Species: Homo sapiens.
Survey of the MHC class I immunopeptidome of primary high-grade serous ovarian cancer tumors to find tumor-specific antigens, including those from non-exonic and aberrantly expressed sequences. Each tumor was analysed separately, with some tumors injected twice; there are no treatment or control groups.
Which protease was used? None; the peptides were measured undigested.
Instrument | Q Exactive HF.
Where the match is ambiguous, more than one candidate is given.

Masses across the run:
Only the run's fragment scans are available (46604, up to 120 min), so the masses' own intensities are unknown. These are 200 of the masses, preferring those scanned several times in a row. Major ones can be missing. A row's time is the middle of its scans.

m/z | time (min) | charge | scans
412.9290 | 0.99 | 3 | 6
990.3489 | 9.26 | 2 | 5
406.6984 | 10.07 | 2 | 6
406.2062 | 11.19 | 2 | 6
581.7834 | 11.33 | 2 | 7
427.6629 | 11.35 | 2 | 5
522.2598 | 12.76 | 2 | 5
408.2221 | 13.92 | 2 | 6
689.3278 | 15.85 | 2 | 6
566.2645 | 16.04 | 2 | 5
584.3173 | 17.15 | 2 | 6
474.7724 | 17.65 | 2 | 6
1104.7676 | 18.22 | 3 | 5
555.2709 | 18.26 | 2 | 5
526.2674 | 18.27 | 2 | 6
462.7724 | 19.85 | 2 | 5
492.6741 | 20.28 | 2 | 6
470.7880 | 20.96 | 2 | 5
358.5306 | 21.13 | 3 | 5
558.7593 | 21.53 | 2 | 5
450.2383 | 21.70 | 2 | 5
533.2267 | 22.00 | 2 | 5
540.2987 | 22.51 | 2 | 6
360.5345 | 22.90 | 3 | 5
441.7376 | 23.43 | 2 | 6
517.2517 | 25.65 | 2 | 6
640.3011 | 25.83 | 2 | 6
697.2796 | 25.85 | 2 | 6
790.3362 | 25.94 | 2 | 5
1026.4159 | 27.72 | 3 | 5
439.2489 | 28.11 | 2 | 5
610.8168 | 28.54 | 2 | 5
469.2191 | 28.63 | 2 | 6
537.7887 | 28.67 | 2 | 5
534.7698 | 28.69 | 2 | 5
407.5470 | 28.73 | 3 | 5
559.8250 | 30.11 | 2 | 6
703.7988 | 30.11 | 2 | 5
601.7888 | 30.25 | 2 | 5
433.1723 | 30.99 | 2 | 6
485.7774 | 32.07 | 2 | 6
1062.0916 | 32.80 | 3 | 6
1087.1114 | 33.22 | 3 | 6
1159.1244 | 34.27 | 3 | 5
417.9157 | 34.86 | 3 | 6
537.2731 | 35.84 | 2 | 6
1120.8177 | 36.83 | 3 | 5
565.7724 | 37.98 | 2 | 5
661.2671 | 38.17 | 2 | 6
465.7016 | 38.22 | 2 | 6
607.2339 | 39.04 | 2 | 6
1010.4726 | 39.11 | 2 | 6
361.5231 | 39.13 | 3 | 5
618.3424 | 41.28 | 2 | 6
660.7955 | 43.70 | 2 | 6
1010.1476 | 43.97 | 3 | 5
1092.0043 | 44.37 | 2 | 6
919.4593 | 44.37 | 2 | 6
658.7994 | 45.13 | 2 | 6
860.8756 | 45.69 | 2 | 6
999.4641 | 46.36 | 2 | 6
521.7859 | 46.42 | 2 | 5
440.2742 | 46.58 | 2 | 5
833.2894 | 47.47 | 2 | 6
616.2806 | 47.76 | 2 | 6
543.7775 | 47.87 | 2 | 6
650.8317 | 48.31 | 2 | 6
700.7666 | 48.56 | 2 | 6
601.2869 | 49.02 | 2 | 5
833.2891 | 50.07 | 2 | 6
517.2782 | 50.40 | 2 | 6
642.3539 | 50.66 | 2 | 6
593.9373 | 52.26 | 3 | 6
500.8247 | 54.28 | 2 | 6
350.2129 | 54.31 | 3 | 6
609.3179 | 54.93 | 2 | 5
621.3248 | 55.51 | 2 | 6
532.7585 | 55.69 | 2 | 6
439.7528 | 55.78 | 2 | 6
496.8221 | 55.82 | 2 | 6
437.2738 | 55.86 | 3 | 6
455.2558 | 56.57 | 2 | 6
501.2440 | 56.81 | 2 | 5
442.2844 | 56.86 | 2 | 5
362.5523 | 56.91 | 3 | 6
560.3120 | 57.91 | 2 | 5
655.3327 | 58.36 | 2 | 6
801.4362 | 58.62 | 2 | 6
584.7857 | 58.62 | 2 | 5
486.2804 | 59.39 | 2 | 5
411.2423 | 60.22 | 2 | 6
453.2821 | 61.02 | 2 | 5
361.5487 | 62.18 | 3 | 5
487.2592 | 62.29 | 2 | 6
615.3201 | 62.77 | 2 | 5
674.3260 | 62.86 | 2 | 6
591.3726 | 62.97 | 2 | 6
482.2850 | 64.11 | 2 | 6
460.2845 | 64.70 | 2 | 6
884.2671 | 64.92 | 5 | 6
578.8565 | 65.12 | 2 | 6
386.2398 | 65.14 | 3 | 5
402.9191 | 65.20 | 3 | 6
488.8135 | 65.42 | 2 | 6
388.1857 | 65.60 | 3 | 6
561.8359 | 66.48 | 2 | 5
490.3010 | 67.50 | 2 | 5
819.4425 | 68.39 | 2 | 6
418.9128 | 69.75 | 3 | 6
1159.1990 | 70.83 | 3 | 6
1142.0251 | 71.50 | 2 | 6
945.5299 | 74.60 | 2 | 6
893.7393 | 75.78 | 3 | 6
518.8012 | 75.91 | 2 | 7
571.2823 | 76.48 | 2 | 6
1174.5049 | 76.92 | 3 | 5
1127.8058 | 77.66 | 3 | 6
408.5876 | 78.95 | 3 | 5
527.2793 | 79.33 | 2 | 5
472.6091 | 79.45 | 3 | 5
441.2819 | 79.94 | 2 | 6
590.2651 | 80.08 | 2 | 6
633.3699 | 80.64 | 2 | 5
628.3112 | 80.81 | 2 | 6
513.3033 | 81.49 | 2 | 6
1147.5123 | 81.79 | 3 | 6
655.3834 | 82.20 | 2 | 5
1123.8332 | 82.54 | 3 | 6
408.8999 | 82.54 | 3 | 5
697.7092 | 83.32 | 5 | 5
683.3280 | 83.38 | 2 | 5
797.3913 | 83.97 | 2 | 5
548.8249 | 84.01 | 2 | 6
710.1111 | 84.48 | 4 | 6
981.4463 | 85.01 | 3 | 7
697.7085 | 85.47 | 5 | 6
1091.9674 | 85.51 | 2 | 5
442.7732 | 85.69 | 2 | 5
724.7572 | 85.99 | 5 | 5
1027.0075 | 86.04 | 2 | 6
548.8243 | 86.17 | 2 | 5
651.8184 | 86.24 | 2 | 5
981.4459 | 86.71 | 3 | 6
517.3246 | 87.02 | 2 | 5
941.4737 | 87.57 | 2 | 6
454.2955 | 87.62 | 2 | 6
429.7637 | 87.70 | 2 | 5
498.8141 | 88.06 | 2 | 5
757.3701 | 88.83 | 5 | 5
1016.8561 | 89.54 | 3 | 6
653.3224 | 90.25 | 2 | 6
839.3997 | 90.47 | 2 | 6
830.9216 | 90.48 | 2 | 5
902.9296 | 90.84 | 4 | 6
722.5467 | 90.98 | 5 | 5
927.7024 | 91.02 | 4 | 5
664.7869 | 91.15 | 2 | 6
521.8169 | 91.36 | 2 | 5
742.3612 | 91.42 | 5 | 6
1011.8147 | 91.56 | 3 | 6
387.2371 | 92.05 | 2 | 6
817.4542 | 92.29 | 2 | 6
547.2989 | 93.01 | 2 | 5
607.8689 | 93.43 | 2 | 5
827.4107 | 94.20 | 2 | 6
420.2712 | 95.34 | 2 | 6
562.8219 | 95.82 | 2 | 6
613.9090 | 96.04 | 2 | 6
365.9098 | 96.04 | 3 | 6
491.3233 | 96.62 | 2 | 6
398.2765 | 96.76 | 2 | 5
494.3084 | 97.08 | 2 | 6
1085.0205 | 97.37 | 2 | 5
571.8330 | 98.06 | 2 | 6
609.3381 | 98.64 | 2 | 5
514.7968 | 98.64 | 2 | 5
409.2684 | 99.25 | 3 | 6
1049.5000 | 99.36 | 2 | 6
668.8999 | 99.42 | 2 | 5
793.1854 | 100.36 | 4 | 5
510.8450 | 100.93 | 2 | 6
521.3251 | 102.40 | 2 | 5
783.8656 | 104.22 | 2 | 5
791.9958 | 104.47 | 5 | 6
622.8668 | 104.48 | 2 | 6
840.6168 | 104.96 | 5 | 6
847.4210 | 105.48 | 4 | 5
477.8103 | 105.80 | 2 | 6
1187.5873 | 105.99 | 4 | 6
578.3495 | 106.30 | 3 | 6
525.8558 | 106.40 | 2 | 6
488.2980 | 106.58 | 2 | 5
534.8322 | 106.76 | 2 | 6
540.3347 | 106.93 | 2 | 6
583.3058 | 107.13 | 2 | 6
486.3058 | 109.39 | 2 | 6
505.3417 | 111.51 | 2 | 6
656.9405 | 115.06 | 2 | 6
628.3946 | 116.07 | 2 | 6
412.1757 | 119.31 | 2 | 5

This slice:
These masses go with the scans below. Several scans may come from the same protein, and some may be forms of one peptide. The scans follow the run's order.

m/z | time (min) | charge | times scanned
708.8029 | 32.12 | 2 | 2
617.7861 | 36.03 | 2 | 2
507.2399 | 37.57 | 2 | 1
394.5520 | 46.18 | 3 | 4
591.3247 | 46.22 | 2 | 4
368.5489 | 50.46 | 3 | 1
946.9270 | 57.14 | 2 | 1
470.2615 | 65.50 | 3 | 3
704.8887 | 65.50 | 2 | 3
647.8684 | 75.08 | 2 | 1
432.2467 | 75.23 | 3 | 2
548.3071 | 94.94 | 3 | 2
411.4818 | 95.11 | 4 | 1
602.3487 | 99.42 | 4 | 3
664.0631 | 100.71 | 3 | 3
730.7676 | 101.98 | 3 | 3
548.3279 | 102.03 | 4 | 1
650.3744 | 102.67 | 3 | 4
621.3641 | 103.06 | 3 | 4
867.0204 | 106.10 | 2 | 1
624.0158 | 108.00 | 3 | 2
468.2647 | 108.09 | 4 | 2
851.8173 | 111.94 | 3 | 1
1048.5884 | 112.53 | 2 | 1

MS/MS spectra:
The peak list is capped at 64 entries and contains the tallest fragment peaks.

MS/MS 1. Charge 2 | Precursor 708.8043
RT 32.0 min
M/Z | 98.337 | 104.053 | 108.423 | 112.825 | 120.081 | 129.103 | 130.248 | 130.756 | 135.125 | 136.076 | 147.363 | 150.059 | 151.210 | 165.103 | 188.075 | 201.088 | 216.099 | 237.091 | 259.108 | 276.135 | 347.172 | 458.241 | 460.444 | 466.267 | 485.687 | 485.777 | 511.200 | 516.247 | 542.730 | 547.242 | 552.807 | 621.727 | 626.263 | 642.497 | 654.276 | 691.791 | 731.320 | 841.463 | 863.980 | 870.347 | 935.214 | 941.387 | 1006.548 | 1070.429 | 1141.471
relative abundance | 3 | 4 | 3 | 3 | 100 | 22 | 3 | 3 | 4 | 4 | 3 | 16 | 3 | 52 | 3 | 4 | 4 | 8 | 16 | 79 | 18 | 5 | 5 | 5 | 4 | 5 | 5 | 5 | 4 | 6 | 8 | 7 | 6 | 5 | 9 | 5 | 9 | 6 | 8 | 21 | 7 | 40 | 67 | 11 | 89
Peak assignments: 104.053 -> Imm-M | 120.081 -> Imm-F | 150.059 -> y1 | 201.088 -> internal AE | 237.091 -> y2 | 259.108 -> b2-NH3 | 276.135 -> b2 | 347.172 -> b3 | 547.242 -> b5 | 626.263 -> y12-H2O++ | 654.276 -> y6 | 870.347 -> y8 | 941.387 -> y9 | 1070.429 -> y10 | 1141.471 -> y11
Interpretation: FQAEASEKDSSSM
Posterior probability: 99%

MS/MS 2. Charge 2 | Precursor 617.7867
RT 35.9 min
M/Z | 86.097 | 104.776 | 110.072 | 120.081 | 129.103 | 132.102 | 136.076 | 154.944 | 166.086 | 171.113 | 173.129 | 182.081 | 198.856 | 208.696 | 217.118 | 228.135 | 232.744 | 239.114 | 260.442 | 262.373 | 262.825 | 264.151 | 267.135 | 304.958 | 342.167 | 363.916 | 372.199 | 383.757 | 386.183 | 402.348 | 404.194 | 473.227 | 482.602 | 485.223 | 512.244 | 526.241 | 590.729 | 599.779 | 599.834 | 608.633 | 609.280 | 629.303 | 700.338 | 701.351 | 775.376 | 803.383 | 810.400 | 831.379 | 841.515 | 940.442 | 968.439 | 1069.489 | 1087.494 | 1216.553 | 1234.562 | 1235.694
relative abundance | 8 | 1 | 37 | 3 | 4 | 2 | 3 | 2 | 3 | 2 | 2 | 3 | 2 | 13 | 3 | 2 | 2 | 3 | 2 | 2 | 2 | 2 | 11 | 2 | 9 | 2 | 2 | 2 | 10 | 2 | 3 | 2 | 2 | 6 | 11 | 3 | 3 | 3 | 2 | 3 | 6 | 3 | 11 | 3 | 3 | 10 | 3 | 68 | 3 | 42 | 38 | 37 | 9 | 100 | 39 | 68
Peak assignments: 110.072 -> Imm-H | 120.081 -> Imm-F | 166.086 -> y1 | 267.135 -> y2 | 372.199 -> b3 | 386.183 -> y3-H2O | 404.194 -> y3 | 526.241 -> b9-H2O++ | 629.303 -> b5 | 700.338 -> b6 | 803.383 -> a7 | 831.379 -> b7 | 940.442 -> a8 | 968.439 -> b8 | 1069.489 -> b9 | 1234.562 -> p
Interpretation: SQRQEAMHTF
Posterior probability: 99%

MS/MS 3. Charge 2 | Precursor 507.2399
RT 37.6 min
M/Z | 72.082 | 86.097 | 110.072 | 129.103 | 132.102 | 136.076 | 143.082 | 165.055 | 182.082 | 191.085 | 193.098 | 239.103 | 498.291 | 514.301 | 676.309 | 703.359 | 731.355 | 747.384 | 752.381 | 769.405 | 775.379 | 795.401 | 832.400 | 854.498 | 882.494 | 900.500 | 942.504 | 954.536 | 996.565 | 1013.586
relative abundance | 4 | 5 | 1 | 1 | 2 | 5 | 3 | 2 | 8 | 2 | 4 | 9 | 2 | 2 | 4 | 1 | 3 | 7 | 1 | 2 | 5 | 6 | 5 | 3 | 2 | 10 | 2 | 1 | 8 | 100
Peak assignments: 72.082 -> Imm-V | 136.076 -> Imm-Y | 182.082 -> y1 | 191.085 -> a2 | 239.103 -> y2 | 676.309 -> b6 | 747.384 -> a7 | 775.379 -> b7 | 795.401 -> y7 | 832.400 -> b8
Interpretation: SMARETVGY
Posterior probability: 99%

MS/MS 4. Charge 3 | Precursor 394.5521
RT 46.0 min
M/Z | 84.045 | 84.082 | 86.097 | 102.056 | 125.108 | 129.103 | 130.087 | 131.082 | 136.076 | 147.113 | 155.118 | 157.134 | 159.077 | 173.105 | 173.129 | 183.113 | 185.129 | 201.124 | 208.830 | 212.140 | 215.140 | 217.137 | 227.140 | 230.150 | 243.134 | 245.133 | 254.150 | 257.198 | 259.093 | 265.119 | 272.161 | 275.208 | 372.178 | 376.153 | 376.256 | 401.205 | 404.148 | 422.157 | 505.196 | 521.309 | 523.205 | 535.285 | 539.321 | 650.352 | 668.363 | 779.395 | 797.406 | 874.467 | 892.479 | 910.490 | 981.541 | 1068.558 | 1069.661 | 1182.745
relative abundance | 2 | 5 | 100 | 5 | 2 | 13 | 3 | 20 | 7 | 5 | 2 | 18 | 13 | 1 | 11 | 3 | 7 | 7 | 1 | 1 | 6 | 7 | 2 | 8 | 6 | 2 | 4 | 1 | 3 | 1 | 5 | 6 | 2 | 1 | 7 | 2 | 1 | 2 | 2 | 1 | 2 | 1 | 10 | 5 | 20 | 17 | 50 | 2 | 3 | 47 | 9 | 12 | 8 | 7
Peak assignments: 84.045 -> Imm-E-H2O | 84.082 -> Imm-K-NH3 | 86.097 -> Imm-L/I | 102.056 -> Imm-E | 129.103 -> y1-H2O | 130.087 -> y1-NH3 | 131.082 -> internal SA-CO | 136.076 -> Imm-Y | 147.113 -> y1 | 157.134 -> internal AL-CO | 159.077 -> internal SA | 173.129 -> a2 | 183.113 -> b2-H2O | 185.129 -> internal AL | 201.124 -> b2 | 212.140 -> internal TK-H2O | 215.140 -> internal LE-CO | 230.150 -> internal TK | 243.134 -> internal LE | 254.150 -> b3-H2O | 257.198 -> y2-H2O | 259.093 -> internal EE | 265.119 -> internal YT | 272.161 -> b3 | 275.208 -> y2 | 372.178 -> internal LEE | 376.256 -> y3 | 401.205 -> internal SALE | 404.148 -> internal EEY-H2O | 422.157 -> internal EEY | 521.309 -> y4-H2O | 523.205 -> internal EEYT | 539.321 -> y4 | 650.352 -> y5-H2O | 668.363 -> y5 | 779.395 -> y6-H2O | 797.406 -> y6 | 892.479 -> y7-H2O | 910.490 -> y7 | 1068.558 -> y9
Interpretation: LSALEEYTKK
Posterior probability: 99%

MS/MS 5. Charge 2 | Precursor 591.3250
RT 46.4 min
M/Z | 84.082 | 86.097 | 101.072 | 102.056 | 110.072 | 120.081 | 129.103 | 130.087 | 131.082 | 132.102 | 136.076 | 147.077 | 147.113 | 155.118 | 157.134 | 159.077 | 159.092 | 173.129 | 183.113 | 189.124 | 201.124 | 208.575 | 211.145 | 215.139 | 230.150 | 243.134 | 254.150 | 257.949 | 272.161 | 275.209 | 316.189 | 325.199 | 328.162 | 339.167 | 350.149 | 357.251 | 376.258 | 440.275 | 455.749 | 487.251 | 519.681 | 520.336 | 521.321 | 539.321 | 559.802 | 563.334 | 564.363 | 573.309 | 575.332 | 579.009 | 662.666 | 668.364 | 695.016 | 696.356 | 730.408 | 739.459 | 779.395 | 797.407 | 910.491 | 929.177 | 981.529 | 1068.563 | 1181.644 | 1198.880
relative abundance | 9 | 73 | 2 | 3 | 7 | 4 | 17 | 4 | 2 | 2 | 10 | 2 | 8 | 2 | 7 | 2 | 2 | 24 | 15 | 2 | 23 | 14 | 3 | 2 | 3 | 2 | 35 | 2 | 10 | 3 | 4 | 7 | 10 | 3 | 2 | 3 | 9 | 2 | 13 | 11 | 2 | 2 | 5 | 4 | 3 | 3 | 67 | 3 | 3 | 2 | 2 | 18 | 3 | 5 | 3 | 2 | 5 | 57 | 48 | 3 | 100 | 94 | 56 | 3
Same neutral mass as scan 4, at another charge and at about the same time. Recurring here: scan 4's y1, y2, y3, y4, y5, y6, y7 and y9.
Peak assignments: 84.082 -> Imm-K-NH3 | 86.097 -> Imm-L/I | 102.056 -> Imm-E | 129.103 -> y1-H2O | 130.087 -> y1-NH3 | 131.082 -> internal SA-CO | 136.076 -> Imm-Y | 147.113 -> y1 | 159.077 -> internal SA | 173.129 -> a2 | 183.113 -> b2-H2O | 201.124 -> b2 | 215.139 -> internal LE-CO | 230.150 -> internal TK | 243.134 -> internal LE | 254.150 -> b3-H2O | 272.161 -> b3 | 275.209 -> y2 | 376.258 -> y3 | 455.749 -> y7++ | 539.321 -> y4 | 668.364 -> y5 | 779.395 -> y6-H2O | 797.407 -> y6 | 910.491 -> y7 | 981.529 -> y8 | 1068.563 -> y9 | 1181.644 -> p
Interpretation: LSALEEYTKK
Posterior probability: 99%

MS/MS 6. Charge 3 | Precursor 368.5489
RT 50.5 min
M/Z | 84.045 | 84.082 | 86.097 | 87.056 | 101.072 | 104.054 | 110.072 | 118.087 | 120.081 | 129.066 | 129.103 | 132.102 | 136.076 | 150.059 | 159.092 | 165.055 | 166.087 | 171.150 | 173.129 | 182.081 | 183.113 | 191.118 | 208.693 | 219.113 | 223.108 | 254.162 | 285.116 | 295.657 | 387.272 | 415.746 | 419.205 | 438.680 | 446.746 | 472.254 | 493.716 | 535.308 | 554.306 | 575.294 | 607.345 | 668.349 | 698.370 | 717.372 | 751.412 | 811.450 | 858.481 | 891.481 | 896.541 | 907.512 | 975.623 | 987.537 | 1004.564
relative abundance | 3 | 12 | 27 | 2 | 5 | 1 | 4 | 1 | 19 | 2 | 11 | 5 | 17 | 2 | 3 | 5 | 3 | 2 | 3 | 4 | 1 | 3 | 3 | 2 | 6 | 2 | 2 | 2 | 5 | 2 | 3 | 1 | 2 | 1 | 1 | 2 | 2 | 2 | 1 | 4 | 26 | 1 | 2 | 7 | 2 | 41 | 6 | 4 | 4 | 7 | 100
Peak assignments: 86.097 -> Imm-L/I | 87.056 -> Imm-N | 132.102 -> y1 | 136.076 -> Imm-Y | 254.162 -> internal PR | 387.272 -> y3 | 554.306 -> b5 | 717.372 -> b6 | 751.412 -> y6 | 907.512 -> y7 | 987.537 -> y8-NH3 | 1004.564 -> y8
Interpretation: VPRNSYVRL
Posterior probability: 99%

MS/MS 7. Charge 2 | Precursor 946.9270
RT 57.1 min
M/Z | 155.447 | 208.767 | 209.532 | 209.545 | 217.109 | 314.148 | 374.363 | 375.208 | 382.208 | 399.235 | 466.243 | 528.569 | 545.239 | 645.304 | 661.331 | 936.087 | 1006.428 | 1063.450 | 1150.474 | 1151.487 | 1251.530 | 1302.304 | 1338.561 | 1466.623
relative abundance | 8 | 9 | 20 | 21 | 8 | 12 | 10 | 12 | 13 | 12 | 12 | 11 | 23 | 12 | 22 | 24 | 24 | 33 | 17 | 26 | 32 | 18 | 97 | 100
Peak assignments: 466.243 -> b7-H2O | 1006.428 -> y10 | 1063.450 -> y11 | 1150.474 -> y12 | 1251.530 -> y13 | 1338.561 -> y14 | 1466.623 -> y16
Interpretation: AGLGGAGASTSGSSGACGFSYK
Posterior probability: 90%

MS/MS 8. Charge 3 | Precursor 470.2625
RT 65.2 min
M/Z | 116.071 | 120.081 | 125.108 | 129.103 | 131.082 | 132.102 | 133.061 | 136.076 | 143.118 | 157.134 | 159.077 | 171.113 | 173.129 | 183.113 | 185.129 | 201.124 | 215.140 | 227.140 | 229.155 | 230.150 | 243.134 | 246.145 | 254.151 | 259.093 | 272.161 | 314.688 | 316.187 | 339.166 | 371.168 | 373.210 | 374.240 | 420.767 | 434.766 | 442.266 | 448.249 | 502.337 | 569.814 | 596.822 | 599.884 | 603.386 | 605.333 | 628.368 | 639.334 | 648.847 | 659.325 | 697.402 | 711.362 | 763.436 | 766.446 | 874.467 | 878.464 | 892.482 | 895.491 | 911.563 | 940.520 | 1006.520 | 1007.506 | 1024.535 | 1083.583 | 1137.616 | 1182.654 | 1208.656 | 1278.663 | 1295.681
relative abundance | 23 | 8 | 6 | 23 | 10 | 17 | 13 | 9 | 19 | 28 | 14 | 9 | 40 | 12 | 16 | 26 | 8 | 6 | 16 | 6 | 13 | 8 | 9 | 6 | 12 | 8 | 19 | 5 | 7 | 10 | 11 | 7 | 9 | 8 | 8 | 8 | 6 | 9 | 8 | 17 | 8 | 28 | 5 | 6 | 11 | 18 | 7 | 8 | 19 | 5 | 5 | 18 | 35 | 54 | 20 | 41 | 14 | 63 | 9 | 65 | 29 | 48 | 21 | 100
Compared with scan 5, the neutral mass is about 227.13 Da heavier. Shared peaks include that scan's b2 and b3. Shifted by that mass: scan 5's y1 to 374.240 (y3 here), y2 to 502.337 (y4 here), y3 to 603.386 (y5 here), y4 to 766.446 (y6 here), y5 to 895.491 (y7 here).
Peak assignments: 131.082 -> internal SA-CO | 133.061 -> y1 | 136.076 -> Imm-Y | 157.134 -> internal AL-CO | 159.077 -> internal SA | 173.129 -> a2 | 183.113 -> b2-H2O | 185.129 -> internal AL | 201.124 -> b2 | 215.140 -> internal LE-CO | 230.150 -> internal TK | 243.134 -> internal LE | 246.145 -> y2 | 254.151 -> b3-H2O | 259.093 -> internal EE | 272.161 -> b3 | 374.240 -> y3 | 448.249 -> y7++ | 502.337 -> y4 | 603.386 -> y5 | 766.446 -> y6 | 878.464 -> y7-NH3 | 895.491 -> y7 | 1006.520 -> y8-H2O | 1007.506 -> y8-NH3 | 1024.535 -> y8 | 1137.616 -> y9 | 1208.656 -> y10 | 1278.663 -> y11-NH3 | 1295.681 -> y11
Interpretation: LSALEEYTKKLN
Posterior probability: 99%

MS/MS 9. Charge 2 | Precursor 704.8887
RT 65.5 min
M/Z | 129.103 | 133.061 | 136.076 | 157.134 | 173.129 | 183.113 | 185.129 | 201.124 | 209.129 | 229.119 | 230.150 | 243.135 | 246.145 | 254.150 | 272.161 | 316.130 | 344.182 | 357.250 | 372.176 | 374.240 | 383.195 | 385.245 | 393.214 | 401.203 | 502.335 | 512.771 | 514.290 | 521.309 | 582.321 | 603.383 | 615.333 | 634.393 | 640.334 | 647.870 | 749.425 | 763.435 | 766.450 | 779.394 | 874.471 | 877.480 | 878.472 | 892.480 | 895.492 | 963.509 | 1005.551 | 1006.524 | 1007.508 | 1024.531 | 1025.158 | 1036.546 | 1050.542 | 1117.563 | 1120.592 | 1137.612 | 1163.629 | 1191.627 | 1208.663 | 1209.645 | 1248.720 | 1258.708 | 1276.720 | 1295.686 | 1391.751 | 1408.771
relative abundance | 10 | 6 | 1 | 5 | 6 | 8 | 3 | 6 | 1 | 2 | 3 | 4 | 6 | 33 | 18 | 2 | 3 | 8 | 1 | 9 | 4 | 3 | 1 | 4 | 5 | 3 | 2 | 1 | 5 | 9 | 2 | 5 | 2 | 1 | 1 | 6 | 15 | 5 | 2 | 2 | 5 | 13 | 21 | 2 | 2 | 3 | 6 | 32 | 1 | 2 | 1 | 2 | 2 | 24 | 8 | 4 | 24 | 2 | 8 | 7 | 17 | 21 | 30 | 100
The same neutral mass as scan 8, at another charge and at about the same time. Shared peaks include scan 8's y4, y5, y6, y7, y8, y9, y10 and y11.
Peak assignments: 133.061 -> y1 | 136.076 -> Imm-Y | 157.134 -> internal AL-CO | 173.129 -> a2 | 183.113 -> b2-H2O | 185.129 -> internal AL | 201.124 -> b2 | 229.119 -> y2-NH3 | 230.150 -> internal TK | 243.135 -> internal LE | 246.145 -> y2 | 254.150 -> b3-H2O | 272.161 -> b3 | 357.250 -> a4 | 372.176 -> internal LEE | 374.240 -> y3 | 385.245 -> b4 | 393.214 -> internal YTK | 401.203 -> internal SALE | 502.335 -> y4 | 512.771 -> y8++ | 514.290 -> b5 | 521.309 -> internal YTKK | 582.321 -> b10++ | 603.383 -> y5 | 749.425 -> y6-NH3 | 766.450 -> y6 | 877.480 -> y7-H2O | 878.472 -> y7-NH3 | 895.492 -> y7 | 1006.524 -> y8-H2O | 1007.508 -> y8-NH3 | 1024.531 -> y8 | 1120.592 -> y9-NH3 | 1137.612 -> y9 | 1163.629 -> b10 | 1191.627 -> y10-NH3 | 1208.663 -> y10 | 1248.720 -> a11 | 1258.708 -> b11-H2O | 1276.720 -> b11 | 1295.686 -> y11 | 1408.771 -> p
Interpretation: LSALEEYTKKLN
Posterior probability: 99%

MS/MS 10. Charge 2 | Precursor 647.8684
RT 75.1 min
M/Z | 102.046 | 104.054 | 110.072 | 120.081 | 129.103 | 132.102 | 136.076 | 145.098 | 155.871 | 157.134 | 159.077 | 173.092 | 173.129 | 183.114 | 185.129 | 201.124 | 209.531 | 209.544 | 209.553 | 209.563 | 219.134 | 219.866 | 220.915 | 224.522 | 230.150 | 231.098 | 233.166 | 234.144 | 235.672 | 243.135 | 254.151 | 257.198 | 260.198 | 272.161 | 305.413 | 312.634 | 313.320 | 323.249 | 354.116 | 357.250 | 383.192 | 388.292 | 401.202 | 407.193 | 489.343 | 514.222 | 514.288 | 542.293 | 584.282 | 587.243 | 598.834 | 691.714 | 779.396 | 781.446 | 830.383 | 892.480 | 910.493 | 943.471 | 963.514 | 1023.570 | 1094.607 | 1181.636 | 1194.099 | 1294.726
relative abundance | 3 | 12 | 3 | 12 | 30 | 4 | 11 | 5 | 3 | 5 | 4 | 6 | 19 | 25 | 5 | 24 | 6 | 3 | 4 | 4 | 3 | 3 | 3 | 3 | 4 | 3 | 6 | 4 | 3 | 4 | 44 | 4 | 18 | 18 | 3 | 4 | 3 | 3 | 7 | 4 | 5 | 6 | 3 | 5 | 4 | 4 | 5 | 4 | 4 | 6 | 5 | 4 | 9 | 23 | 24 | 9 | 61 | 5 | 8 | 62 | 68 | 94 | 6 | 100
Against scan 5, the neutral mass is about 113.09 Da heavier. The peaks in common include that scan's b2 and b3. Moved by the same mass: scan 5's y1 to 260.198 (y2 here), y2 to 388.292 (y3 here), y3 to 489.343 (y4 here), y5 to 781.446 (y6 here), y6 to 910.493 (y7 here).
Peak assignments: 132.102 -> y1 | 136.076 -> Imm-Y | 157.134 -> internal AL-CO | 159.077 -> internal SA | 173.129 -> a2 | 183.114 -> b2-H2O | 185.129 -> internal AL | 201.124 -> b2 | 230.150 -> internal TK | 243.135 -> internal LE | 254.151 -> b3-H2O | 257.198 -> internal KK | 260.198 -> y2 | 272.161 -> b3 | 388.292 -> y3 | 401.202 -> internal SALE | 489.343 -> y4 | 514.288 -> b5 | 781.446 -> y6 | 892.480 -> y7-H2O | 910.493 -> y7 | 1023.570 -> y8 | 1094.607 -> y9 | 1181.636 -> y10 | 1294.726 -> p
Interpretation: LSALEEYTKKL
Posterior probability: 99%

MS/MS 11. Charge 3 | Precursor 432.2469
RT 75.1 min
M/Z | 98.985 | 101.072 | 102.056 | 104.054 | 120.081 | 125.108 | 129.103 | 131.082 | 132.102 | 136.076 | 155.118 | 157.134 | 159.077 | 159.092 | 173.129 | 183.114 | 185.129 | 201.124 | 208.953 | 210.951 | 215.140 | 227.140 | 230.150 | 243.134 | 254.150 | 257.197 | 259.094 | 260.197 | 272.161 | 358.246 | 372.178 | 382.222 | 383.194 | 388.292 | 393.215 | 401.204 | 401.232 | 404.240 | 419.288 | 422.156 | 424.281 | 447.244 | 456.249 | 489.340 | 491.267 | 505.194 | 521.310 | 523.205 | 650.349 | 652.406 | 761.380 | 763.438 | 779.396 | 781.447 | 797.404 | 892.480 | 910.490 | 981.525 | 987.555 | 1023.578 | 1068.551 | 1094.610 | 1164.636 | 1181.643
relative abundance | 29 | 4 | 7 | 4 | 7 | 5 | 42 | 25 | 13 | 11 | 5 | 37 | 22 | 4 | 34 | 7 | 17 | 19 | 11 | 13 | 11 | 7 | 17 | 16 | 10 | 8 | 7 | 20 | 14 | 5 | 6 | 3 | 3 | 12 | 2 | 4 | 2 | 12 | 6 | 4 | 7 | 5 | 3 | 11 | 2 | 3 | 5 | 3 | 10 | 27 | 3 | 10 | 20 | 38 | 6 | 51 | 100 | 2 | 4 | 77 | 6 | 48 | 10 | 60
Same neutral mass as scan 10, at another charge and at about the same time. The peaks in common include that scan's y2, y3, y4, y6, y7, y8, y9 and y10.
Peak assignments: 102.056 -> Imm-E | 131.082 -> internal SA-CO | 132.102 -> y1 | 136.076 -> Imm-Y | 157.134 -> internal AL-CO | 159.077 -> internal SA | 173.129 -> a2 | 183.114 -> b2-H2O | 185.129 -> internal AL | 201.124 -> b2 | 215.140 -> internal LE-CO | 230.150 -> internal TK | 243.134 -> internal LE | 254.150 -> b3-H2O | 257.197 -> internal KK | 259.094 -> internal EE | 260.197 -> y2 | 272.161 -> b3 | 358.246 -> internal TKK | 372.178 -> internal LEE | 382.222 -> y6-H2O++ | 388.292 -> y3 | 393.215 -> internal YTK | 401.204 -> internal SALE | 422.156 -> internal EEY | 489.340 -> y4 | 521.310 -> internal YTKK | 523.205 -> internal EEYT | 652.406 -> y5 | 763.438 -> y6-H2O | 781.447 -> y6 | 892.480 -> y7-H2O | 910.490 -> y7 | 1023.578 -> y8 | 1094.610 -> y9 | 1181.643 -> y10
Interpretation: LSALEEYTKKL
Posterior probability: 99%

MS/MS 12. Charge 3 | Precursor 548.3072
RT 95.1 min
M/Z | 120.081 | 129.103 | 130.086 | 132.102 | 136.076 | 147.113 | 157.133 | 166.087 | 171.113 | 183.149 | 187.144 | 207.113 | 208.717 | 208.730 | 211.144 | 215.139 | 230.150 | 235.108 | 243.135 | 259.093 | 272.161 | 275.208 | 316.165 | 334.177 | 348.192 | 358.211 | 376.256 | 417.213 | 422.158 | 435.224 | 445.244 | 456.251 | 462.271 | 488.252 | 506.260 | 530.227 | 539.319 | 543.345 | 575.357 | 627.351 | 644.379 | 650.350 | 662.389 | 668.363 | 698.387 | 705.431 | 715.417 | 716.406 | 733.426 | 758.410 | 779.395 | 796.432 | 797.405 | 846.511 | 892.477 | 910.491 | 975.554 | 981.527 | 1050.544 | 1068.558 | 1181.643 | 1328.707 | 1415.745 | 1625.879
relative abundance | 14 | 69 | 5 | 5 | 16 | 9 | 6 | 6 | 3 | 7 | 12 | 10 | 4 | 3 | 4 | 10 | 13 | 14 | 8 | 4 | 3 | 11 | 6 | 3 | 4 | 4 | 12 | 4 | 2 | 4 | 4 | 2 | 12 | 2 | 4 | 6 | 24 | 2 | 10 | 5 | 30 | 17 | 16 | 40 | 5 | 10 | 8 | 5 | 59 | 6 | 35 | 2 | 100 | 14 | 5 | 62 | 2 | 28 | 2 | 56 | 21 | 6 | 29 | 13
Relative to scan 5, the neutral mass is about 461.26 Da heavier. Shared peaks include scan 5's y2, y3, y4, y5, y6, y7, y8 and y9. Moved by the same mass: scan 5's b2 to 662.389 (b6 here), b3 to 733.426 (b7 here).
Peak assignments: 120.081 -> Imm-F | 129.103 -> y1-H2O | 130.086 -> y1-NH3 | 136.076 -> Imm-Y | 147.113 -> y1 | 207.113 -> internal SF-CO | 211.144 -> b2-NH3 | 215.139 -> internal LE-CO | 230.150 -> internal TK | 235.108 -> internal SF | 243.135 -> internal LE | 259.093 -> internal EE | 272.161 -> internal LSA | 275.208 -> y2 | 316.165 -> internal VSF-H2O | 334.177 -> internal VSF | 348.192 -> internal SFL | 358.211 -> b7-H2O++ | 376.256 -> y3 | 422.158 -> internal EEY | 435.224 -> internal SFLS | 445.244 -> b4-NH3 | 462.271 -> b4 | 539.319 -> y4 | 575.357 -> b5 | 644.379 -> b6-H2O | 650.350 -> y5-H2O | 662.389 -> b6 | 668.363 -> y5 | 705.431 -> a7 | 715.417 -> b7-H2O | 716.406 -> b7-NH3 | 733.426 -> b7 | 779.395 -> y6-H2O | 797.405 -> y6 | 846.511 -> b8 | 892.477 -> y7-H2O | 910.491 -> y7 | 975.554 -> b9 | 981.527 -> y8 | 1050.544 -> y9-H2O | 1068.558 -> y9 | 1181.643 -> y10 | 1328.707 -> y11 | 1415.745 -> y12
Interpretation: KVSFLSALEEYTKK
Posterior probability: 99%

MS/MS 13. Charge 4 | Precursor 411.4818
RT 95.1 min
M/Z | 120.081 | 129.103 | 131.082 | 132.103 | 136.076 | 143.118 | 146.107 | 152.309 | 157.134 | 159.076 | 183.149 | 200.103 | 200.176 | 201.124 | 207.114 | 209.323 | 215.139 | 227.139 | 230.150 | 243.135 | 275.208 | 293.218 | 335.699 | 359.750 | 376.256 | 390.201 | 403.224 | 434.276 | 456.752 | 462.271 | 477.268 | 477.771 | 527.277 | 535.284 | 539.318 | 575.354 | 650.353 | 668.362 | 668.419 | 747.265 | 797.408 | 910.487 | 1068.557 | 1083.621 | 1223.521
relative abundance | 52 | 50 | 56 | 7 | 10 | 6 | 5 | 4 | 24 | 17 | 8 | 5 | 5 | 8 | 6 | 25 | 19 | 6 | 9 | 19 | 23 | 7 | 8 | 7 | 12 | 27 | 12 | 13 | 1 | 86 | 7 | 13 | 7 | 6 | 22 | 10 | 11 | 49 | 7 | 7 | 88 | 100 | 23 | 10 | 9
Same neutral mass as scan 12, in a different charge state and at about the same time. Recurring here: that scan's b5, y2, y3, y4, y5, y6, y7 and y9.
Peak assignments: 120.081 -> Imm-F | 129.103 -> y1-H2O | 131.082 -> internal SA-CO | 136.076 -> Imm-Y | 159.076 -> internal SA | 200.176 -> a2 | 201.124 -> internal LS | 215.139 -> internal LE-CO | 230.150 -> internal TK | 243.135 -> internal LE | 275.208 -> y2 | 376.256 -> y3 | 390.201 -> y6-H2O++ | 434.276 -> a4 | 462.271 -> b4 | 539.318 -> y4 | 575.354 -> b5 | 650.353 -> y5-H2O | 668.362 -> y5 | 797.408 -> y6 | 910.487 -> y7 | 1068.557 -> y9
Interpretation: KVSFLSALEEYTKK
Posterior probability: 99%

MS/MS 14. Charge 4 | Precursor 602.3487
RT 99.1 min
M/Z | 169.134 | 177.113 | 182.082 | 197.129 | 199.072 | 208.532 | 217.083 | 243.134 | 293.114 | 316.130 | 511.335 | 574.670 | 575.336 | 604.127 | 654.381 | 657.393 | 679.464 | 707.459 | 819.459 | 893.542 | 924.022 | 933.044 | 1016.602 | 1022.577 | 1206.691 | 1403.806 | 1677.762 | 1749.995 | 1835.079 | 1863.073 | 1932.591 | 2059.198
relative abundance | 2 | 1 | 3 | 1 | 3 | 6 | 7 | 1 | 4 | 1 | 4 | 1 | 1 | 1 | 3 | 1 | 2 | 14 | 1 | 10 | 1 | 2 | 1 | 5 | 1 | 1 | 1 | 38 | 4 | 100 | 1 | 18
Peak assignments: 169.134 -> internal PV-CO | 197.129 -> internal PV | 217.083 -> y2-H2O | 243.134 -> internal LE | 657.393 -> b6 | 1749.995 -> b16 | 1835.079 -> a17 | 1863.073 -> b17 | 2059.198 -> b19
Interpretation: LSEKAKPALEDLRQGLLPVLES
Posterior probability: 60%
Another precursor seems to contribute: RLQLPVWEY (2+), giving 182.082 -> y1 | 511.335 -> b4 | 707.459 -> b6 | 893.542 -> b7 | 1022.577 -> b8

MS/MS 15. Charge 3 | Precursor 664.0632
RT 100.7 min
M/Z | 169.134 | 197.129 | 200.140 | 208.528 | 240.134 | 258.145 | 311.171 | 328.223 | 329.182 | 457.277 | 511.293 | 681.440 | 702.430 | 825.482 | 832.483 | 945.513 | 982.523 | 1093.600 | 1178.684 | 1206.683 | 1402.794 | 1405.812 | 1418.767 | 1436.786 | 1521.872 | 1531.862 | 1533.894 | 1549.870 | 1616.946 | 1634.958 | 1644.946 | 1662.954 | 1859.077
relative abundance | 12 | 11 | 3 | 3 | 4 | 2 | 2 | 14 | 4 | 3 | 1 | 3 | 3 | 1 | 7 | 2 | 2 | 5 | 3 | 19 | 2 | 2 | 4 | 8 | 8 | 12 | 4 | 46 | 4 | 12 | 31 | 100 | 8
Peak assignments: 169.134 -> internal PV-CO | 197.129 -> internal PV | 200.140 -> internal KA | 240.134 -> b2-H2O | 258.145 -> b2 | 311.171 -> b3-H2O | 328.223 -> y3 | 329.182 -> b3 | 457.277 -> b4 | 982.523 -> b9 | 1418.767 -> b13-H2O | 1436.786 -> b13 | 1521.872 -> a14 | 1531.862 -> b14-H2O | 1533.894 -> y14 | 1549.870 -> b14 | 1634.958 -> a15 | 1644.946 -> b15-H2O | 1662.954 -> b15 | 1859.077 -> b17
Interpretation: EKAKPALEDLRQGLLPVL
Posterior probability: 90%

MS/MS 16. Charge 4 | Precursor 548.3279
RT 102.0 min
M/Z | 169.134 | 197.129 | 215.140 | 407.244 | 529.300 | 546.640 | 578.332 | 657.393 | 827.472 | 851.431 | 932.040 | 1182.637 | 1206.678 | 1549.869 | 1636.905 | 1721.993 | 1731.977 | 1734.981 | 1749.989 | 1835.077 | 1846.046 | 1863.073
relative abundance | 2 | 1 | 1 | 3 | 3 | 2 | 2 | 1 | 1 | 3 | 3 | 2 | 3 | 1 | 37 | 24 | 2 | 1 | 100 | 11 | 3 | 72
Against scan 15, this peptide measures about 200.11 Da heavier. Moved by the same mass: that scan's b3 to 529.300 (b5 here), b4 to 657.393 (b6 here), b9 to 1182.637 (b11 here), b13 to 1636.905 (b15 here), b14 to 1749.989 (b16 here).
Peak assignments: 169.134 -> internal PV-CO | 197.129 -> internal PV | 529.300 -> b5 | 657.393 -> b6 | 932.040 -> b17++ | 1182.637 -> b11 | 1636.905 -> b15 | 1721.993 -> a16 | 1731.977 -> b16-H2O | 1749.989 -> b16 | 1835.077 -> a17 | 1846.046 -> b17-NH3 | 1863.073 -> b17
Interpretation: LSEKAKPALEDLRQGLLPVL
Posterior probability: 90%

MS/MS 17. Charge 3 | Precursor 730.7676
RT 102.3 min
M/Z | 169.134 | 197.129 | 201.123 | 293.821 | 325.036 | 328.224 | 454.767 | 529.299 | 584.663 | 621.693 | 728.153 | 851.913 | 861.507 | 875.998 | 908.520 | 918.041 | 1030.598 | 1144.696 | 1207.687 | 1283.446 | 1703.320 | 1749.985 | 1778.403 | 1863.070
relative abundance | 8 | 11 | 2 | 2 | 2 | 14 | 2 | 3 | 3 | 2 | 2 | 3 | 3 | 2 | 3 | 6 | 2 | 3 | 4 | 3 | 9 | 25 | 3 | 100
The same neutral mass as scan 16, at another charge and at about the same time. The peaks in common include scan 16's b5, b16 and b17.
Peak assignments: 169.134 -> internal PV-CO | 197.129 -> internal PV | 201.123 -> b2 | 328.224 -> y3 | 529.299 -> b5 | 1030.598 -> y19-NH3++ | 1749.985 -> b16 | 1863.070 -> b17
Interpretation: LSEKAKPALEDLRQGLLPVL
Posterior probability: 60%

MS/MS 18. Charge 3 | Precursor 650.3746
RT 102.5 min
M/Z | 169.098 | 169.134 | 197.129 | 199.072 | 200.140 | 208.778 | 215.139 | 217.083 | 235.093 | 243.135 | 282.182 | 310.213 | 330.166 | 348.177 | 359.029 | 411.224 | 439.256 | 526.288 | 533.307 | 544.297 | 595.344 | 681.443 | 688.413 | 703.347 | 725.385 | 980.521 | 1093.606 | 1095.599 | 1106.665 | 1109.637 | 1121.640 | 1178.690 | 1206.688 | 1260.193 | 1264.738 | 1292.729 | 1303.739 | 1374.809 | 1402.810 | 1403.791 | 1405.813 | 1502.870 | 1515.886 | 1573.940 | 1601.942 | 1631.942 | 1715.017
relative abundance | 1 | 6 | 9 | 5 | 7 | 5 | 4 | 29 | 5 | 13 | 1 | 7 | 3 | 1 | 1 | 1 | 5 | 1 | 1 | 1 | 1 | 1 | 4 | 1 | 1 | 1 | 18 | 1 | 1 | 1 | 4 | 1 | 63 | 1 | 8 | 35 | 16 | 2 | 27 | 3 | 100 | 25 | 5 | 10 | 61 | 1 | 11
Peak assignments: 169.098 -> internal PA | 169.134 -> internal PV-CO | 197.129 -> internal PV | 200.140 -> b2 | 215.139 -> internal LE-CO | 217.083 -> y2-H2O | 235.093 -> y2 | 243.135 -> internal LE | 282.182 -> internal PAL | 310.213 -> internal LPV | 330.166 -> y3-H2O | 348.177 -> y3 | 411.224 -> b8-NH3++ | 439.256 -> internal PVLE | 526.288 -> y5-H2O | 544.297 -> y5 | 725.385 -> b7 | 1264.738 -> a12 | 1292.729 -> b12 | 1405.813 -> b13 | 1502.870 -> b14 | 1573.940 -> a15 | 1601.942 -> b15 | 1715.017 -> b16
Interpretation: AKPALEDLRQGLLPVLES
Posterior probability: 90%

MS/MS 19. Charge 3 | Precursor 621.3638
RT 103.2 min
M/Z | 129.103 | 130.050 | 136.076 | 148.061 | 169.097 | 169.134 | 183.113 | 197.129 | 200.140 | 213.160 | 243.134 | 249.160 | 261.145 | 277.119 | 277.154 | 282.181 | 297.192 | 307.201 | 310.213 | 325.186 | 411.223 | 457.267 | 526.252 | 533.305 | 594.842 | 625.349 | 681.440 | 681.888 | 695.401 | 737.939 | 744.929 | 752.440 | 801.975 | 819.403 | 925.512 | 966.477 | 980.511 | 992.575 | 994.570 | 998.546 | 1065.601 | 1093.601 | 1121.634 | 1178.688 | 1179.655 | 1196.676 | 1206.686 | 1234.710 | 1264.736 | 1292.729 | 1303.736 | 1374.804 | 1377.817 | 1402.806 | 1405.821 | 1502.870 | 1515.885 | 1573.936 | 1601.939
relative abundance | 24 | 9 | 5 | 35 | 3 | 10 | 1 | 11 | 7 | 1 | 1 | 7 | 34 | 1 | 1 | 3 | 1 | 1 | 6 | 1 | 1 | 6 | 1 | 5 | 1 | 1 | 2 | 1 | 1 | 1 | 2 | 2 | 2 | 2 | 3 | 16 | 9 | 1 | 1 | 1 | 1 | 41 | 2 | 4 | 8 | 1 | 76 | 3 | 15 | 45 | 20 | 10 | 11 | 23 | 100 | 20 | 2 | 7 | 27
Relative to scan 18, the neutral mass is about 87.03 Da lighter. Recurring here: scan 18's b2, b12, b13, b14 and b15. Moved by the same mass: scan 18's y2 to 148.061 (y1 here), y3 to 261.145 (y2 here), y5 to 457.267 (y4 here).
Peak assignments: 130.050 -> y1-H2O | 148.061 -> y1 | 169.097 -> internal PA | 169.134 -> internal PV-CO | 183.113 -> b2-NH3 | 197.129 -> internal PV | 200.140 -> b2 | 213.160 -> internal VL | 243.134 -> y2-H2O | 261.145 -> y2 | 282.181 -> internal PAL | 297.192 -> b3 | 310.213 -> internal LPV | 411.223 -> b8-NH3++ | 457.267 -> y4 | 526.252 -> internal PALED | 994.570 -> b9 | 1179.655 -> b11 | 1234.710 -> y11-H2O | 1264.736 -> a12 | 1292.729 -> b12 | 1377.817 -> a13 | 1405.821 -> b13 | 1502.870 -> b14 | 1573.936 -> a15 | 1601.939 -> b15
Interpretation: AKPALEDLRQGLLPVLE
Posterior probability: 99%

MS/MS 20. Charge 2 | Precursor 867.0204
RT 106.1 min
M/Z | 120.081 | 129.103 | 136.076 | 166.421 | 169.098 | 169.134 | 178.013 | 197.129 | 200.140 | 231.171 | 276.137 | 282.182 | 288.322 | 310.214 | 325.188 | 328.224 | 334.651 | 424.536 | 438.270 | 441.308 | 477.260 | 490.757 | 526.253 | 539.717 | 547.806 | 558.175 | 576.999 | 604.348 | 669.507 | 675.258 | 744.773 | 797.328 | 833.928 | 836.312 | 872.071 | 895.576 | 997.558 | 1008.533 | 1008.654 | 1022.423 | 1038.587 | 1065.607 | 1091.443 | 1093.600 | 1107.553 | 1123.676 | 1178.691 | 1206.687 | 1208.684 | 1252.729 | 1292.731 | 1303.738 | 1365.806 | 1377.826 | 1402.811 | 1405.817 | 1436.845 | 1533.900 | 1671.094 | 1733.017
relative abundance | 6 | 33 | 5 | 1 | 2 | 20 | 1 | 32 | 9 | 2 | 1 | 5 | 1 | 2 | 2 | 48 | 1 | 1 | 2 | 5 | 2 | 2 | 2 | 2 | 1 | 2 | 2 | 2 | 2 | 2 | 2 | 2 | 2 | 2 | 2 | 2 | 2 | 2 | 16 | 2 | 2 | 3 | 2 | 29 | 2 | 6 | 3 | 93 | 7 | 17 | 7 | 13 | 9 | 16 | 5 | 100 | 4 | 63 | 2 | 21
Compared with scan 19, this peptide measures about 129.04 Da lighter. Recurring here: that scan's b2, b12 and b13. Moved by the same mass: scan 19's y4 to 328.224 (y3 here).
Peak assignments: 169.098 -> internal PA | 169.134 -> internal PV-CO | 197.129 -> internal PV | 200.140 -> b2 | 231.171 -> y2 | 282.182 -> internal PAL | 310.214 -> y3-H2O | 328.224 -> y3 | 441.308 -> y4 | 526.253 -> internal PALED | 895.576 -> y8 | 1008.654 -> y9 | 1123.676 -> y10 | 1252.729 -> y11 | 1292.731 -> b12 | 1365.806 -> y12 | 1377.826 -> a13 | 1405.817 -> b13 | 1436.845 -> y13 | 1533.900 -> y14
Interpretation: AKPALEDLRQGLLPVL
Posterior probability: 99%

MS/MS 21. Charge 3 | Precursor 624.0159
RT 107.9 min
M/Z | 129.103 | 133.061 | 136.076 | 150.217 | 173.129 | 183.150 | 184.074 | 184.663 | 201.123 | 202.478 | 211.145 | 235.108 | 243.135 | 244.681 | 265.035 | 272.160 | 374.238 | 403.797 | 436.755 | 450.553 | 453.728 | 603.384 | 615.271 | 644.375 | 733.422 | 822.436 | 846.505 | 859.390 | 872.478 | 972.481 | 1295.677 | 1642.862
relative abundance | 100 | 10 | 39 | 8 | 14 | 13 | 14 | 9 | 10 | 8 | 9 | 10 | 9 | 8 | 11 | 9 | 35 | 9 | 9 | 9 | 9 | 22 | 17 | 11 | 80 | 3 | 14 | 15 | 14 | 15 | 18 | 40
Against scan 12, the neutral mass is about 227.13 Da heavier. The peaks in common include that scan's b7 and b8. Shifted by that mass: that scan's y1 to 374.238 (y3 here), y3 to 603.384 (y5 here), y9 to 1295.677 (y11 here), y12 to 1642.862 (y14 here).
Peak assignments: 133.061 -> y1 | 136.076 -> Imm-Y | 173.129 -> internal LS-CO | 201.123 -> internal LS | 211.145 -> b2-NH3 | 235.108 -> internal SF | 243.135 -> internal LE | 272.160 -> internal LSA | 374.238 -> y3 | 603.384 -> y5 | 644.375 -> b6-H2O | 733.422 -> b7 | 846.505 -> b8 | 1295.677 -> y11 | 1642.862 -> y14
Interpretation: KVSFLSALEEYTKKLN
Posterior probability: 90%

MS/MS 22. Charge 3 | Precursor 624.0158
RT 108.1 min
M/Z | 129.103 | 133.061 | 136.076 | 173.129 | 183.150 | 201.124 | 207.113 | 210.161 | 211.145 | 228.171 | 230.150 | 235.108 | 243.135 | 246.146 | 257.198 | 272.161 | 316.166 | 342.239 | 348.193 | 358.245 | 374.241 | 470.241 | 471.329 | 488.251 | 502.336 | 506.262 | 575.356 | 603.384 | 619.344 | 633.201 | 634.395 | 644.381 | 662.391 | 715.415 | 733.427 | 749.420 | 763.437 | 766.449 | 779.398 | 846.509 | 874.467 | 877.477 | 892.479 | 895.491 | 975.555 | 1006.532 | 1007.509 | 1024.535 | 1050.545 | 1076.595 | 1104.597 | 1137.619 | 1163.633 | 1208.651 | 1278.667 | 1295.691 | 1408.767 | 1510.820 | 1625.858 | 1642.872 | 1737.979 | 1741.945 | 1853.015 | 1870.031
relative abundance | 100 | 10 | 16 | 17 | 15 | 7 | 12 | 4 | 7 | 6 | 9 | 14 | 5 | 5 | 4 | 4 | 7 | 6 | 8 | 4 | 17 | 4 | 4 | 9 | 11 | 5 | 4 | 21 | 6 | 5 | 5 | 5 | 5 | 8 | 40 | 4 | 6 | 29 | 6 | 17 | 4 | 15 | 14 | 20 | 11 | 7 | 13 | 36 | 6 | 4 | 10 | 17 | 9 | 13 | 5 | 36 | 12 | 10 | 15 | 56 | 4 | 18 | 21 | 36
The same precursor as scan 21 and at about the same time. Recurring here: that scan's b7, b8, y1, y3, y5, y11 and y14.
Peak assignments: 133.061 -> y1 | 136.076 -> Imm-Y | 173.129 -> internal LS-CO | 201.124 -> internal LS | 207.113 -> internal SF-CO | 210.161 -> b2-H2O | 211.145 -> b2-NH3 | 228.171 -> b2 | 230.150 -> internal TK | 235.108 -> internal SF | 243.135 -> internal LE | 246.146 -> y2 | 257.198 -> internal KK | 272.161 -> internal LSA | 348.193 -> internal SFL | 358.245 -> internal TKK | 374.241 -> y3 | 471.329 -> internal TKKL | 502.336 -> y4 | 575.356 -> b5 | 603.384 -> y5 | 634.395 -> a6 | 644.381 -> b6-H2O | 662.391 -> b6 | 715.415 -> b7-H2O | 733.427 -> b7 | 749.420 -> y6-NH3 | 766.449 -> y6 | 846.509 -> b8 | 877.477 -> y7-H2O | 895.491 -> y7 | 975.555 -> b9 | 1006.532 -> y8-H2O | 1007.509 -> y8-NH3 | 1024.535 -> y8 | 1076.595 -> a10 | 1104.597 -> b10 | 1137.619 -> y9 | 1208.651 -> y10 | 1278.667 -> y11-NH3 | 1295.691 -> y11 | 1408.767 -> y12 | 1625.858 -> y14-NH3 | 1642.872 -> y14 | 1737.979 -> b15 | 1741.945 -> y15 | 1870.031 -> p
Interpretation: KVSFLSALEEYTKKLN
Posterior probability: 99%

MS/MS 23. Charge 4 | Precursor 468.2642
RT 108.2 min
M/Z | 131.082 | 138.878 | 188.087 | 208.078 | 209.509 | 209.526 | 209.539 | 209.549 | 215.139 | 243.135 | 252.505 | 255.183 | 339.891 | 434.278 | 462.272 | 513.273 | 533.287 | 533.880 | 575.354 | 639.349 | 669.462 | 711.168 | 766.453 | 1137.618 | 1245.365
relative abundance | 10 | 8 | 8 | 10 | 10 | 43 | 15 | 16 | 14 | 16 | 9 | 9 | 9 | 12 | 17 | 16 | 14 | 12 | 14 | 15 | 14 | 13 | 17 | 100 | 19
Same neutral mass as scan 22, at another charge and at about the same time. Recurring here: scan 22's b5, y6 and y9.
Peak assignments: 434.278 -> a4 | 462.272 -> b4 | 575.354 -> b5 | 639.349 -> y11-H2O++ | 766.453 -> y6 | 1137.618 -> y9
Interpretation: KVSFLSALEEYTKKLN
Posterior probability: 90%

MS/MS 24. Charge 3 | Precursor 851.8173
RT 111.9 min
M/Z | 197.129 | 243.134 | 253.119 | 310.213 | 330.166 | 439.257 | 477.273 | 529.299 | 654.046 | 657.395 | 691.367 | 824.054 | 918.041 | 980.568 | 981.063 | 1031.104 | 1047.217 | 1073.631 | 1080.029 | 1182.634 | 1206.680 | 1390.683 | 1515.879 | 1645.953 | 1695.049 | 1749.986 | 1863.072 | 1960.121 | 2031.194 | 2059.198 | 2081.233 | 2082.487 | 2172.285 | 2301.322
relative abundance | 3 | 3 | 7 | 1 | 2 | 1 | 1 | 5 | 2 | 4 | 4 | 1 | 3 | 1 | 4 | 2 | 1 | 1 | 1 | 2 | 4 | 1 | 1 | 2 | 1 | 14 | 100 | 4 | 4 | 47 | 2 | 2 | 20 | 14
Compared with scan 16, this peptide measures about 363.15 Da heavier. The peaks in common include scan 16's b5, b6, b11, b16 and b17.
Peak assignments: 197.129 -> internal PV | 243.134 -> internal LE | 253.119 -> y2 | 310.213 -> internal LPV | 330.166 -> b3 | 439.257 -> internal PVLE | 529.299 -> b5 | 657.395 -> b6 | 691.367 -> y6 | 980.568 -> b18++ | 1182.634 -> b11 | 1749.986 -> b16 | 1863.072 -> b17 | 1960.121 -> b18 | 2031.194 -> a19 | 2059.198 -> b19 | 2172.285 -> b20 | 2301.322 -> b21
Interpretation: LSEKAKPALEDLRQGLLPVLESF
Posterior probability: 90%

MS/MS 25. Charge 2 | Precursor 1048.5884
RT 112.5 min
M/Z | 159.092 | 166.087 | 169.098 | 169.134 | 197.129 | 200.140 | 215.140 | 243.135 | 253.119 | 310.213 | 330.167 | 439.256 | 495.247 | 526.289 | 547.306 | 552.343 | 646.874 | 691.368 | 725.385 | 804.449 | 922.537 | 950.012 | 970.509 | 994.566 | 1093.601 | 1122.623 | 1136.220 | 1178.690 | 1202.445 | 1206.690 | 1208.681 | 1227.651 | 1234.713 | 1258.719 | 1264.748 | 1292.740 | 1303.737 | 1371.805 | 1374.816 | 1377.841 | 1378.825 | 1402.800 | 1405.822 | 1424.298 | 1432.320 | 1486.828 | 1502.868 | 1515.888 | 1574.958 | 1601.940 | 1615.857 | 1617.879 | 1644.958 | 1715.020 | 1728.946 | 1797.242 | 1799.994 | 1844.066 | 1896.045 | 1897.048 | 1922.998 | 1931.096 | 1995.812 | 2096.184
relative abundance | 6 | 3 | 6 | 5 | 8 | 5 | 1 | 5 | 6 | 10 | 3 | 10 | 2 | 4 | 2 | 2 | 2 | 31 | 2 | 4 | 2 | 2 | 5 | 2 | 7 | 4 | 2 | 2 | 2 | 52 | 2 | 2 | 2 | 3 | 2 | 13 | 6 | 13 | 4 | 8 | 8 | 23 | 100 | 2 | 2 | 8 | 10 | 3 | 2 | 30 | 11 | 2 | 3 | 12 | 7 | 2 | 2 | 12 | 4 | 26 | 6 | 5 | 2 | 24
Relative to scan 18, the neutral mass is about 147.06 Da heavier. The peaks in common include that scan's b2, b7, b12, b13, b14, b15 and b16. Moved by the same mass: that scan's y3 to 495.247 (y4 here), y5 to 691.368 (y6 here).
Peak assignments: 166.087 -> y1 | 169.098 -> internal PA | 169.134 -> internal PV-CO | 197.129 -> internal PV | 200.140 -> b2 | 215.140 -> internal LE-CO | 243.135 -> internal LE | 253.119 -> y2 | 310.213 -> internal LPV | 330.167 -> internal LES | 439.256 -> internal PVLE | 495.247 -> y4 | 526.289 -> internal PVLES | 646.874 -> b12++ | 691.368 -> y6 | 725.385 -> b7 | 804.449 -> y7 | 922.537 -> b17++ | 994.566 -> b9 | 1122.623 -> b10 | 1258.719 -> y11 | 1264.748 -> a12 | 1292.740 -> b12 | 1371.805 -> y12 | 1405.822 -> b13 | 1486.828 -> y13 | 1502.868 -> b14 | 1601.940 -> b15 | 1615.857 -> y14 | 1715.020 -> b16 | 1728.946 -> y15 | 1799.994 -> y16 | 1844.066 -> b17 | 1897.048 -> y17 | 1931.096 -> b18 | 2096.184 -> p
Interpretation: AKPALEDLRQGLLPVLESF
Posterior probability: 99%

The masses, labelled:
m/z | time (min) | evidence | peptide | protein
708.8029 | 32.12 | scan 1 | FQAEASEKDSSSM | MAGED2
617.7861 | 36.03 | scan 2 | SQRQEAMHTF | ITPR3
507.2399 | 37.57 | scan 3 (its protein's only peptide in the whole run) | SMARETVGY | ING3 (rests on one peptide)
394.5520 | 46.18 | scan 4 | LSALEEYTKK | APOA1
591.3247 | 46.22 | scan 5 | LSALEEYTKK | APOA1
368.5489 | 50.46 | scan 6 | VPRNSYVRL | ITPR3 (or a close relative)
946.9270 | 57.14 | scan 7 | AGLGGAGASTSGSSGACGFSYK | MAGED2
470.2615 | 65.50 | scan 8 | LSALEEYTKKLN | APOA1
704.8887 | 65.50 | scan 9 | LSALEEYTKKLN | APOA1
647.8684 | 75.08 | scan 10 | LSALEEYTKKL | APOA1
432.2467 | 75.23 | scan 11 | LSALEEYTKKL | APOA1
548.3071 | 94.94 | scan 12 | KVSFLSALEEYTKK | APOA1
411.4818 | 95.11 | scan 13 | KVSFLSALEEYTKK | APOA1
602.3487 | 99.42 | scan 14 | LSEKAKPALEDLRQGLLPVLES (uncertain) | APOA1, if the peptide is right
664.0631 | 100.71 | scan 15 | EKAKPALEDLRQGLLPVL | APOA1
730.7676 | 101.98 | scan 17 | LSEKAKPALEDLRQGLLPVL (uncertain) | APOA1, if the peptide is right
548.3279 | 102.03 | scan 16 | LSEKAKPALEDLRQGLLPVL | APOA1
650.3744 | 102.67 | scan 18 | AKPALEDLRQGLLPVLES | APOA1
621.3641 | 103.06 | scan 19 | AKPALEDLRQGLLPVLE | APOA1
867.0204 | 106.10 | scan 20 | AKPALEDLRQGLLPVL | APOA1
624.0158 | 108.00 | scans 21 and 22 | KVSFLSALEEYTKKLN | APOA1
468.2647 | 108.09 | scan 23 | KVSFLSALEEYTKKLN | APOA1
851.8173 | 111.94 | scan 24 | LSEKAKPALEDLRQGLLPVLESF | APOA1
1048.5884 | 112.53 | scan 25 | AKPALEDLRQGLLPVLESF | APOA1

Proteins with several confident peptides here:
- Scans 1 and 7: 2 peptides of Melanoma-associated antigen D2 (MAGED2, Q9UNF1). These scans cover residues 14-26 and 585-606 of its 606 residues.
- Scans 2 and 6: 2 peptides of Inositol 1,4,5-trisphosphate-gated calcium channel ITPR3 (ITPR3, Q14573). These scans cover residues 381-389 and 1083-1092 of its 2671 residues. 1 of the peptides could also come from a close relative.
- Scans 4, 5, 8, 9, 10, 11, 12, 13, 15, 16, 18, 19, 20, 21, 22, 23, 24 and 25: 12 peptides of Apolipoprotein A-I (APOA1, P02647). These scans cover residues 227-265 of its 267 residues. Scans 14 and 17 may belong here too.